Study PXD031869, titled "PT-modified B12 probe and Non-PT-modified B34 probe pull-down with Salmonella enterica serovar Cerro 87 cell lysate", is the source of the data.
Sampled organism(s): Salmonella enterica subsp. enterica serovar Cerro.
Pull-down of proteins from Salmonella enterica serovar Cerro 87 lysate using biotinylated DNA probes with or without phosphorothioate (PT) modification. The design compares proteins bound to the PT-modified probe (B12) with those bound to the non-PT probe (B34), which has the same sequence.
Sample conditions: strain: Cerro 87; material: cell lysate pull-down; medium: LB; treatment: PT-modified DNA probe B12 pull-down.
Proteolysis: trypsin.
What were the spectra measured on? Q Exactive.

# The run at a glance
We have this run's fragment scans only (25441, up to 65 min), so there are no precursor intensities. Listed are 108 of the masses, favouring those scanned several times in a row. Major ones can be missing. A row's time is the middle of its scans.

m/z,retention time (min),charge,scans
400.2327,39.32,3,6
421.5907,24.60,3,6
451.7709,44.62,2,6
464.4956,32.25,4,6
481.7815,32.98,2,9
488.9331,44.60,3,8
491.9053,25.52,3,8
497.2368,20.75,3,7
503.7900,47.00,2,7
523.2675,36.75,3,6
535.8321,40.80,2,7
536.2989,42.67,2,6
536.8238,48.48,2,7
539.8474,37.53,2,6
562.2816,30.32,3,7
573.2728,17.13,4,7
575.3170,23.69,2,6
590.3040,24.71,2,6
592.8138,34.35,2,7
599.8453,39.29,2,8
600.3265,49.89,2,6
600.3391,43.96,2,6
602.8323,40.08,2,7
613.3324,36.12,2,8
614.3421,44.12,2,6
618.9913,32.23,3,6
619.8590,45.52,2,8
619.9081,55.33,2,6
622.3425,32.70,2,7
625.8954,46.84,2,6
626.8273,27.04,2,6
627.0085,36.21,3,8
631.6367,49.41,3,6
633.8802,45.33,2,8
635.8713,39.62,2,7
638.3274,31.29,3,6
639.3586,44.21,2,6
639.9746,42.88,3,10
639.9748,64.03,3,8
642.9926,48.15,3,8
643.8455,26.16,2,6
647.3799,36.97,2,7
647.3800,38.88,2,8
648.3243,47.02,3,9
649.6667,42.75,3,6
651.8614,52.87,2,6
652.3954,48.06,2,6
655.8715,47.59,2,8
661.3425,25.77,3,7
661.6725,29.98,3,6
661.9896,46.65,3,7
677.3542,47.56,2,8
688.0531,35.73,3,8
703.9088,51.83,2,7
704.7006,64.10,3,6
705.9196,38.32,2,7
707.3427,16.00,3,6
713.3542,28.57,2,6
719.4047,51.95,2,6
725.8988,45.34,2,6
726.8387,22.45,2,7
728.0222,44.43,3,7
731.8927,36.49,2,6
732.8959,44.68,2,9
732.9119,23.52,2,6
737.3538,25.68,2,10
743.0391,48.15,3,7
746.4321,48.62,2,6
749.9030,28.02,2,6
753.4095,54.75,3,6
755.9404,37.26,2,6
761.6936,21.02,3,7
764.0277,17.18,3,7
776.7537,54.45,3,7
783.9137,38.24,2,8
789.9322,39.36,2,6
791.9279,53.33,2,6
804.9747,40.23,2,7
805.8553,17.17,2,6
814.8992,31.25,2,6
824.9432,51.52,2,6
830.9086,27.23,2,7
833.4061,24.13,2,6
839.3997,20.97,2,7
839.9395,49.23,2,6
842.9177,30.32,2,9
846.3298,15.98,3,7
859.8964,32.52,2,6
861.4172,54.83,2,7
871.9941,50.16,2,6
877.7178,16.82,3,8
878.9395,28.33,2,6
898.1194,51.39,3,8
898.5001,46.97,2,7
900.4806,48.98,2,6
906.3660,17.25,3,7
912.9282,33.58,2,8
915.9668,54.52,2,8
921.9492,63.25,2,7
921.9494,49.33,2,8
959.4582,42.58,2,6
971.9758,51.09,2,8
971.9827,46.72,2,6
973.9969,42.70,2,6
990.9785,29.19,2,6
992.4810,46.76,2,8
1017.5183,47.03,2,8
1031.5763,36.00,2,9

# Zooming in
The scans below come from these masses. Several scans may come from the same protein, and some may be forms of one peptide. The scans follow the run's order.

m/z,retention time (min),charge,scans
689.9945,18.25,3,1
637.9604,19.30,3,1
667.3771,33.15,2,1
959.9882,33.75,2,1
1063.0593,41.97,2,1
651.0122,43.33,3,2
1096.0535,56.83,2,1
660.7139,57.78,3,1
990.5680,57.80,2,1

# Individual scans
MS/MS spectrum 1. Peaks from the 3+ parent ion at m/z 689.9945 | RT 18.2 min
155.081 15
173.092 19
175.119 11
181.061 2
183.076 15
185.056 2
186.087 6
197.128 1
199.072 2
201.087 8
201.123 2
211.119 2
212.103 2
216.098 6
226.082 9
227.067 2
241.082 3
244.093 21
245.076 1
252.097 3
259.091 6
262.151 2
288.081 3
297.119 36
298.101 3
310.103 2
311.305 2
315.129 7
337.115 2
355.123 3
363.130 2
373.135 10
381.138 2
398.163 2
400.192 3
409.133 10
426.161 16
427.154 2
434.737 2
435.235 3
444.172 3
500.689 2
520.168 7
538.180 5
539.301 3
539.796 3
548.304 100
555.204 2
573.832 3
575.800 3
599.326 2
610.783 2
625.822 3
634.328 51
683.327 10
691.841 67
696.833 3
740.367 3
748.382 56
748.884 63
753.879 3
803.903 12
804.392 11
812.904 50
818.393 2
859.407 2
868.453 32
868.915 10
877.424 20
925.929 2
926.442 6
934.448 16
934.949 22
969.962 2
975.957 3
Candidate: EANEEIDGDARPATSHLSR, 0.99
Protein: Dyp-type peroxidase (yfeX, A0A2T9QCK4)
Fragment annotation: 173.09 a2, 175.12 y1, 183.08 b2-H2O, 186.09 int. AN, 201.09 b2, 201.12 int. LS, 216.10 int. NE-CO, 226.08 int. NE-H2O, 241.08 int. EE-H2O, 244.09 int. NE, 259.09 int. EE, 262.15 y2, 288.08 int. DGD, 297.12 b3-H2O, 298.10 b3-NH3, 315.13 b3, 355.12 int. NEE-H2O, 373.14 int. NEE, 400.19 int. GDAR, 426.16 b4-H2O, 434.74 y8++, 444.17 b4, 539.30 y10-H2O++, 539.80 y10-NH3++, 548.30 y10++, 555.20 b5-H2O, 599.33 y5, 634.33 y12++, 683.33 y13-NH3++, 691.84 y13++, 748.38 y14++, 748.88 y14++ iso1, 803.90 y15-H2O++, 804.39 y15-NH3++, 812.90 y15++, 868.92 y16-NH3++, 877.42 y16++, 925.93 y17-NH3++, 934.45 y17++, 934.95 y17++ iso1, 969.96 y18++

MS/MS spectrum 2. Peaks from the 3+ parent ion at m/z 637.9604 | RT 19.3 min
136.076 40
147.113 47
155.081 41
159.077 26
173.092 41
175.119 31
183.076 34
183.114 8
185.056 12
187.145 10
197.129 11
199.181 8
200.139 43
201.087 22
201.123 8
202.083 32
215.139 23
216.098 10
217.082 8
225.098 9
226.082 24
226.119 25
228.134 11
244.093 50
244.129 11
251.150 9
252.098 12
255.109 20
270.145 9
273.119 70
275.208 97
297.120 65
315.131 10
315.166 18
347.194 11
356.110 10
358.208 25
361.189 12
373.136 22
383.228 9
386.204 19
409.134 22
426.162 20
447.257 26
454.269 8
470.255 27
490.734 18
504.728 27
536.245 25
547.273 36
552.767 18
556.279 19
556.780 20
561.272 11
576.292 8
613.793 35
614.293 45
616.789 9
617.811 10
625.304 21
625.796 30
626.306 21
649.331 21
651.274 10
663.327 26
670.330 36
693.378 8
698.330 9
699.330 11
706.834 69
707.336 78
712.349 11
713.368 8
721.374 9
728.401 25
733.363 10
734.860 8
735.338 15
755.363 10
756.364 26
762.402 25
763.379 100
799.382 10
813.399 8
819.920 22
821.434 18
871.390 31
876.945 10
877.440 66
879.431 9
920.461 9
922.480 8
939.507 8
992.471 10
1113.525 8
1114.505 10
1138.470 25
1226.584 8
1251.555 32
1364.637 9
Relative to scan 1, this peptide measures about 156.10 Da lighter. Recurring here: that scan's b2 and b3. Moved by the same mass, divided by the ion's charge: scan 1's y10++ to 470.26 (y9++ here), y12++ to 556.28 (y11++ here), y13++ to 613.79 (y12++ here), y14++ to 670.33 (y13++ here), y15++ to 734.86 (y14++ here).
Candidate: EANEEIDGDARPATSHLS, 0.99
Protein: Dyp-type peroxidase (yfeX, A0A2T9QCK4)
Fragment annotation: 173.09 a2, 183.08 b2-H2O, 201.09 b2, 201.12 y2-H2O, 297.12 b3-H2O, 315.13 b3, 426.16 b4-H2O, 470.26 y9++, 547.27 y11-H2O++, 556.28 y11++, 556.78 y11++ iso1, 613.79 y12++, 614.29 y12++ iso1, 670.33 y13++, 712.35 y7, 734.86 y14++, 735.34 b14++, 799.38 y15++, 922.48 y9-NH3, 939.51 y9, 1226.58 y12

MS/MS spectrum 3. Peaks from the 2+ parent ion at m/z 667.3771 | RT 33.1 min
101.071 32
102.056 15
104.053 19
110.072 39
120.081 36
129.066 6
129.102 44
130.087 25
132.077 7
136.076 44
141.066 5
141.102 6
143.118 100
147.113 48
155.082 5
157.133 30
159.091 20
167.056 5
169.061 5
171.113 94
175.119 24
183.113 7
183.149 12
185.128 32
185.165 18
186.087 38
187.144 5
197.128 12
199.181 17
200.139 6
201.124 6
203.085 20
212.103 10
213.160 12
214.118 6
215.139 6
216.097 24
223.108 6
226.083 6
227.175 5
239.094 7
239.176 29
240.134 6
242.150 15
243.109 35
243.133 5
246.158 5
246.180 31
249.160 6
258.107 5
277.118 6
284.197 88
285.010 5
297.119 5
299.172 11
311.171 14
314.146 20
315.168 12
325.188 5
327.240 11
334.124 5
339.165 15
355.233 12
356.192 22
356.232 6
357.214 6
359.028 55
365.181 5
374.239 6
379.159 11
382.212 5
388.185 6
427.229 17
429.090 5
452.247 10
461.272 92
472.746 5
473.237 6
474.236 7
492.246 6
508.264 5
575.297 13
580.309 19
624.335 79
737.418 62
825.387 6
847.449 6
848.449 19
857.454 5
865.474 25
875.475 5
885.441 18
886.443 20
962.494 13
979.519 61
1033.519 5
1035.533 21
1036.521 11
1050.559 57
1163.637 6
Candidate: GLLANQLYSQVK, 0.99
Protein: tRNA N6-adenosine threonylcarbamoyltransferase (tsaD, P40731)
Fragment annotation: 101.07 imm(Q), 129.10 y1-H2O, 130.09 y1-NH3, 136.08 imm(Y), 143.12 a2, 147.11 y1, 157.13 int. LA-CO, 171.11 b2, 185.13 int. LA, 186.09 int. AN, 199.18 int. LL-CO, 216.10 int. SQ, 227.18 int. LL, 242.15 int. QL, 243.11 int. NQ, 246.18 y2, 284.20 b3, 299.17 int. LAN, 314.15 int. ANQ, 315.17 int. SQV, 327.24 a4, 355.23 b4, 356.19 int. NQL, 356.23 y3-H2O, 357.21 y3-NH3, 374.24 y3, 379.16 int. YSQ, 427.23 int. LANQ, 452.25 b5-NH3, 461.27 y4, 492.25 int. QLYS, 580.31 b6-NH3, 624.34 y5, 737.42 y6, 848.45 y7-NH3, 865.47 y7, 962.49 y8-NH3, 979.52 y8, 1050.56 y9, 1163.64 y10

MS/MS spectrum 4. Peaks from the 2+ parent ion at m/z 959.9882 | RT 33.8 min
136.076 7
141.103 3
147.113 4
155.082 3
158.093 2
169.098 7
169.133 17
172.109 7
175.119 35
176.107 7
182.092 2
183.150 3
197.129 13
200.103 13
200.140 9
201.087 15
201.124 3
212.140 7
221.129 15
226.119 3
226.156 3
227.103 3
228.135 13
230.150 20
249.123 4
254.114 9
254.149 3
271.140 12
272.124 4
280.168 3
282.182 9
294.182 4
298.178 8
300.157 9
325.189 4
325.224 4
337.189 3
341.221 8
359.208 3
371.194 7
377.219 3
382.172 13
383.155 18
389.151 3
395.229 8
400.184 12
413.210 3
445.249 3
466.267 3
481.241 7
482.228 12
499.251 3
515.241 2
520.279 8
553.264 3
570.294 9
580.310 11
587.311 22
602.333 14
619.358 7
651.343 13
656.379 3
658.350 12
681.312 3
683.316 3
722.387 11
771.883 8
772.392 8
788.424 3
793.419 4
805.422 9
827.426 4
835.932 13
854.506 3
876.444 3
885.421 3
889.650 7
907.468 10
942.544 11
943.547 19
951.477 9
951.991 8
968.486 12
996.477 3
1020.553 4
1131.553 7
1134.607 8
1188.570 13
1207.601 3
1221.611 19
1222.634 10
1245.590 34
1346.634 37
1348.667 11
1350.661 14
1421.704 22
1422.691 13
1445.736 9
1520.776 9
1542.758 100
Candidate: FTKPVTGGYYFAPSLDR, 0.99
Protein: Dyp-type peroxidase (yfeX, A0A2T9QCK4)
Fragment annotation: 136.08 imm(Y), 158.09 y1-NH3, 175.12 y1, 221.13 a2, 249.12 b2, 280.17 int. PVT-H2O, 298.18 int. PVT, 325.22 int. KPV, 359.21 b3-H2O, 377.22 b3, 570.29 y5-NH3, 587.31 y5, 656.38 b6-H2O, 658.35 y6, 771.88 y14++, 772.39 y14++ iso1, 788.42 b8, 805.42 y7, 827.43 y15-NH3++, 835.93 y15++, 968.49 y8, 1131.55 y9, 1188.57 y10, 1245.59 y11, 1346.63 y12, 1542.76 y14

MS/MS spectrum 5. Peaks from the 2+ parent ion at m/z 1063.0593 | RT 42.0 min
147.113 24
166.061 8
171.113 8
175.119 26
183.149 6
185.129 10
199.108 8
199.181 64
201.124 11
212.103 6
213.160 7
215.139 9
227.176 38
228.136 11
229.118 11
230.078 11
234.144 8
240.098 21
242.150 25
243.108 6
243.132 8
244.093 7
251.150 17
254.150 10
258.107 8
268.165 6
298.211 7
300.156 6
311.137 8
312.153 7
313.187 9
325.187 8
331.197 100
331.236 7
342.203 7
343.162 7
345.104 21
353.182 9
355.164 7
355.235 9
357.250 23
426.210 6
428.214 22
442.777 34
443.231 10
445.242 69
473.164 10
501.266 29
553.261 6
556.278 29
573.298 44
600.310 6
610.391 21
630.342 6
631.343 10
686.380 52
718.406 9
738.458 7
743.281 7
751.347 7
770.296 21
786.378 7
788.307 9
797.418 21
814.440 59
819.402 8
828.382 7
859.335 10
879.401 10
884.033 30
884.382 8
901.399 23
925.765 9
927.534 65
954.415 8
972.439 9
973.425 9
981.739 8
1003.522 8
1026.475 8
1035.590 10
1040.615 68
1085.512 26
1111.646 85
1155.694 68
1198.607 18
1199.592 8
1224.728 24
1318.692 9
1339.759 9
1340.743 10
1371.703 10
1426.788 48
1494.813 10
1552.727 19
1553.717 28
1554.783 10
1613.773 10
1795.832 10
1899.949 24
Candidate: LIGGDDQSDIALLQIQNPSK, 0.99
Protein: peptidase Do (degQ, A0A2T9Q842)
Fragment annotation: 147.11 y1, 171.11 int. IG, 185.13 int. IA, 199.18 a2, 201.12 int. DI-CO, 212.10 int. NP, 227.18 b2, 228.14 int. IGG, 229.12 int. DI, 230.08 int. GGD, 234.14 y2, 242.15 int. LQ, 243.11 int. QN, 244.09 int. DQ, 298.21 int. IAL, 300.16 int. DIA, 313.19 y3-H2O, 331.20 y3, 343.16 int. IGGD, 345.10 int. GGDD, 355.24 int. LLQ, 428.21 y4-NH3, 445.24 y4, 553.26 b6-H2O, 556.28 y5-NH3, 573.30 y5, 686.38 y6, 797.42 y7-NH3, 814.44 y7, 901.40 b9, 927.53 y8, 1040.62 y9, 1085.51 b11, 1111.65 y10, 1198.61 b12, 1224.73 y11, 1339.76 y12, 1426.79 y13

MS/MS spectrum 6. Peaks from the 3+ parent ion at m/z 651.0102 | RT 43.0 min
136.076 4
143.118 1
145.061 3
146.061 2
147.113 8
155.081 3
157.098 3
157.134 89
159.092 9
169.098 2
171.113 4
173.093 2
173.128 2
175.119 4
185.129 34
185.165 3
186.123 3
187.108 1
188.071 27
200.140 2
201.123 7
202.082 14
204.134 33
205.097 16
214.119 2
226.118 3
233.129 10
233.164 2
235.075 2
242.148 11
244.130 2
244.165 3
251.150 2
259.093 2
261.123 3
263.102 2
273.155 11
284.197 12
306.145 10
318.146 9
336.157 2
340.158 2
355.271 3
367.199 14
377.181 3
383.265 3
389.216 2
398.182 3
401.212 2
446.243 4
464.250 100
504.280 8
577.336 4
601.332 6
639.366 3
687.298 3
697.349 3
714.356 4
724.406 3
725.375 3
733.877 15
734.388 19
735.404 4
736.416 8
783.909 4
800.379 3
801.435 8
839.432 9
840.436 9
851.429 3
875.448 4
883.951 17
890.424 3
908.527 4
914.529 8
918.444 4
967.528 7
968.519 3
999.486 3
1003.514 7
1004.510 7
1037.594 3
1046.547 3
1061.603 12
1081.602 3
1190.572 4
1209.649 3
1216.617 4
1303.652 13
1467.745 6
Candidate: ALSGGVGAEELKDFIPYGK, 0.99
Protein: Dyp-type peroxidase (yfeX, A0A2T9QCK4)
Fragment annotation: 136.08 imm(Y), 145.06 int. SG, 147.11 y1, 157.10 int. GV, 157.13 a2, 173.13 int. LS-CO, 185.13 b2, 186.12 y2-H2O, 187.11 y2-NH3, 201.12 int. LS, 202.08 int. SGG, 204.13 y2, 214.12 int. GGV, 233.13 int. PY-CO, 244.13 int. KD, 244.17 a3, 259.09 int. EE, 261.12 int. PY, 263.10 int. DF, 318.15 int. PYG, 367.20 y3, 446.24 y4-H2O, 464.25 y4, 504.28 int. LKDF, 577.34 y5, 724.41 y6, 725.38 y13-NH3++, 733.88 y13++, 783.91 b16-H2O++, 839.43 y7, 840.44 y16++, 875.45 y17-NH3++, 883.95 y17++, 967.53 y8, 1209.65 y10

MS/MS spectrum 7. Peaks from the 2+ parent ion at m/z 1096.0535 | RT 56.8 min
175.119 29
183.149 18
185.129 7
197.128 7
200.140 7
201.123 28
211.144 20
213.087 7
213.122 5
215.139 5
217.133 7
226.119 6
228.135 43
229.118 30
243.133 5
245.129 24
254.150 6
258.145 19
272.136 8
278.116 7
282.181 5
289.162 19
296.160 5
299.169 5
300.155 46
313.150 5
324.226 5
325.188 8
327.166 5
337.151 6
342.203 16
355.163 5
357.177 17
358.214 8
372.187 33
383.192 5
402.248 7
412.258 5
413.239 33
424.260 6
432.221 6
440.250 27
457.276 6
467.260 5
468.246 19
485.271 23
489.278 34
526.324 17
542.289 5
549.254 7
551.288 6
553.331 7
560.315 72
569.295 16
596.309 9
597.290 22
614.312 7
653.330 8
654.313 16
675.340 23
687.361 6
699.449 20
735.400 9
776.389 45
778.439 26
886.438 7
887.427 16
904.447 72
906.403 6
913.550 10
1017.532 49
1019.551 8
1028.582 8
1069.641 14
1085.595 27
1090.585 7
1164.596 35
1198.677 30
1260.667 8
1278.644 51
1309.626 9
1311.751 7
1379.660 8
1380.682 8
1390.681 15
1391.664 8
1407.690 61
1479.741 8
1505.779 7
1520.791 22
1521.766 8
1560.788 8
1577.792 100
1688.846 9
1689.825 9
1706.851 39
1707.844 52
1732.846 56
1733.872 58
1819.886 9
Candidate: SGLNLEGLENFIQTDASINR, 0.99
Protein: peptidase Do (degQ, A0A2T9Q842)
Fragment annotation: 175.12 y1, 200.14 int. LN-CO, 201.12 int. SI, 215.14 int. LE-CO, 228.14 int. LN, 243.13 int. LE, 258.15 b3, 272.14 y2-NH3, 289.16 y2, 300.16 int. LEG, 355.16 b4-NH3, 357.18 int. NLE, 372.19 b4, 402.25 y3, 413.24 int. LEGL, 457.28 a5, 467.26 b5-H2O, 468.25 b5-NH3, 485.27 b5, 489.28 y4, 560.32 y5, 596.31 b6-H2O, 597.29 b6-NH3, 614.31 b6, 653.33 b7-H2O, 654.31 b7-NH3, 675.34 y6, 776.39 y7, 886.44 y8-H2O, 887.43 y8-NH3, 904.45 y8, 1017.53 y9, 1164.60 y10, 1278.64 y11, 1407.69 y12, 1577.79 y14

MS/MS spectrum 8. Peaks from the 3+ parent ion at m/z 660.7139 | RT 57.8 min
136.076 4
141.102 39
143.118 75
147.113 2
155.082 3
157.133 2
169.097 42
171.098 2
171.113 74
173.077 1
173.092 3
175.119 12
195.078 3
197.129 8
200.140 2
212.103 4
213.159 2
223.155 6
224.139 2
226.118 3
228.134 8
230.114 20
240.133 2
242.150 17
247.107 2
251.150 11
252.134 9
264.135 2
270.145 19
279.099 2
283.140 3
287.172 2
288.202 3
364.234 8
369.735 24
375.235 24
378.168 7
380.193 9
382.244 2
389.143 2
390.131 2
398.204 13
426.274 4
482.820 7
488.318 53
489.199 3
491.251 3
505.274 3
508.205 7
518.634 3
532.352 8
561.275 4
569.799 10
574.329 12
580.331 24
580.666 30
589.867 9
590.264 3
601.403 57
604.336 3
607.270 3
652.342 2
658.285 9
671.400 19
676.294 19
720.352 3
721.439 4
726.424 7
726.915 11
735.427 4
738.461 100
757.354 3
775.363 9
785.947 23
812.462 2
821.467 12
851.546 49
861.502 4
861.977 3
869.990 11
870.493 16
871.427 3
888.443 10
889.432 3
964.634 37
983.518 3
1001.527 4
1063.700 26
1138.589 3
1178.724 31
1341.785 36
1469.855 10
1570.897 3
Candidate: GLAPATQYDVLIHILSLR, 0.99
Protein: Dyp-type peroxidase (yfeX, A0A2T9QCK4)
Fragment annotation: 136.08 imm(Y), 141.10 int. AP-CO, 143.12 a2, 155.08 int. AT-H2O, 169.10 int. AP, 171.11 b2, 173.09 int. AT, 175.12 y1, 212.10 int. TQ-H2O, 213.16 int. VL, 223.16 int. IH-CO, 224.14 b3-H2O, 230.11 int. TQ, 240.13 int. APA, 242.15 b3, 251.15 int. IH, 252.13 int. PAT-H2O, 270.15 int. PAT, 279.10 int. YD, 288.20 y2, 364.23 int. LIH, 369.74 y6++, 375.24 y3, 378.17 int. YDV, 398.20 int. PATQ, 426.27 y7++, 482.82 y8++, 488.32 y4, 491.25 int. YDVL, 508.21 int. TQYD, 532.35 y9++, 580.33 y15+++, 580.67 y15+++ iso1, 589.87 y10++, 601.40 y5, 671.40 y11++, 676.29 int. PATQYD, 721.44 y6-NH3, 726.42 y12-H2O++, 726.92 y12-NH3++, 735.43 y12++, 738.46 y6, 785.95 y13++, 812.46 y14-H2O++, 821.47 y14++, 851.55 y7, 869.99 y15++, 870.49 y15++ iso1, 964.63 y8, 1063.70 y9, 1178.72 y10, 1341.79 y11, 1469.86 y12, 1570.90 y13

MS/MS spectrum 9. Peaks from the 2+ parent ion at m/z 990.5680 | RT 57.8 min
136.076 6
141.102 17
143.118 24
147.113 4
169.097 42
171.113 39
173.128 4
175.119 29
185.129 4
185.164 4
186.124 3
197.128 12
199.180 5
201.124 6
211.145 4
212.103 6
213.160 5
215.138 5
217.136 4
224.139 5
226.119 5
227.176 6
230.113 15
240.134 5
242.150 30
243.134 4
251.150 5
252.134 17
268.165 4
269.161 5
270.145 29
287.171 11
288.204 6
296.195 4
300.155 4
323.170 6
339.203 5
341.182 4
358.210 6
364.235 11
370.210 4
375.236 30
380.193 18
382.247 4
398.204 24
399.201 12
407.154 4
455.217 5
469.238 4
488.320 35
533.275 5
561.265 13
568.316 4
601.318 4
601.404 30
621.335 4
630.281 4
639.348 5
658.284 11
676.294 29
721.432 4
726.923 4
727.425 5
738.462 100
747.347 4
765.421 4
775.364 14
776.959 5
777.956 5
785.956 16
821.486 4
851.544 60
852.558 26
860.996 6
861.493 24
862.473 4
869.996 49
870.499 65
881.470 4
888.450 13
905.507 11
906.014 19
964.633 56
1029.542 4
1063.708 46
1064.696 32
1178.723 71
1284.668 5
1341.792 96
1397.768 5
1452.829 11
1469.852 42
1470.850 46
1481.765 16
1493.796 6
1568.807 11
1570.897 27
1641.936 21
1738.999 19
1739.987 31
Same neutral mass as scan 8, at another charge and at about the same time. Recurring here: scan 8's y8, y9, y10, y11, y12, y13, y13++ and y15++.
Candidate: GLAPATQYDVLIHILSLR, 0.99
Protein: Dyp-type peroxidase (yfeX, A0A2T9QCK4)
Fragment annotation: 136.08 imm(Y), 141.10 int. AP-CO, 143.12 a2, 169.10 int. AP, 171.11 b2, 173.13 int. LS-CO, 175.12 y1, 185.13 int. LA, 185.16 int. VL-CO, 199.18 int. LI-CO, 201.12 int. LS, 212.10 int. TQ-H2O, 213.16 int. VL, 224.14 b3-H2O, 227.18 int. LI, 230.11 int. TQ, 240.13 int. APA, 242.15 b3, 251.15 int. IH, 252.13 int. PAT-H2O, 270.15 int. PAT, 288.20 y2, 339.20 b4, 341.18 int. APAT, 358.21 y3-NH3, 364.24 int. LIH, 375.24 y3, 398.20 int. PATQ, 407.15 int. QYD, 488.32 y4, 561.27 int. PATQY, 601.40 y5, 621.34 b7-H2O, 639.35 b7, 676.29 int. PATQYD, 721.43 y6-NH3, 726.92 y12-NH3++, 727.43 y12-NH3++ iso1, 738.46 y6, 785.96 y13++, 851.54 y7, 861.00 y15-H2O++, 861.49 y15-NH3++, 870.00 y15++, 870.50 y15++ iso1, 905.51 y16++, 906.01 y16++ iso1, 964.63 y8, 1063.71 y9, 1178.72 y10, 1341.79 y11, 1452.83 y12-NH3, 1469.85 y12, 1470.85 y12 iso1, 1570.90 y13, 1641.94 y14, 1739.00 y15, 1739.99 y15 iso1

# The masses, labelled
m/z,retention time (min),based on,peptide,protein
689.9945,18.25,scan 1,EANEEIDGDARPATSHLSR,yfeX
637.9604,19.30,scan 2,EANEEIDGDARPATSHLS,yfeX
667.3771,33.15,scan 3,GLLANQLYSQVK,tsaD
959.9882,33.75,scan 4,FTKPVTGGYYFAPSLDR,yfeX
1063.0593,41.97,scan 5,LIGGDDQSDIALLQIQNPSK,degQ
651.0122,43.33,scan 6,ALSGGVGAEELKDFIPYGK,yfeX
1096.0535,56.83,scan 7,SGLNLEGLENFIQTDASINR,degQ
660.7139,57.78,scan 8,GLAPATQYDVLIHILSLR,yfeX
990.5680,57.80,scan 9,GLAPATQYDVLIHILSLR,yfeX

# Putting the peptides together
- Scans 1, 2, 4, 6, 8 and 9: 5 peptides of Dyp-type peroxidase (yfeX, A0A2T9QCK4). These scans cover residues 66-102, 200-218 and 279-295 of its 299 residues.
- Scans 5 and 7: 2 peptides of peptidase Do (degQ, A0A2T9Q842). These scans cover residues 131-150 and 192-211 of its 455 residues.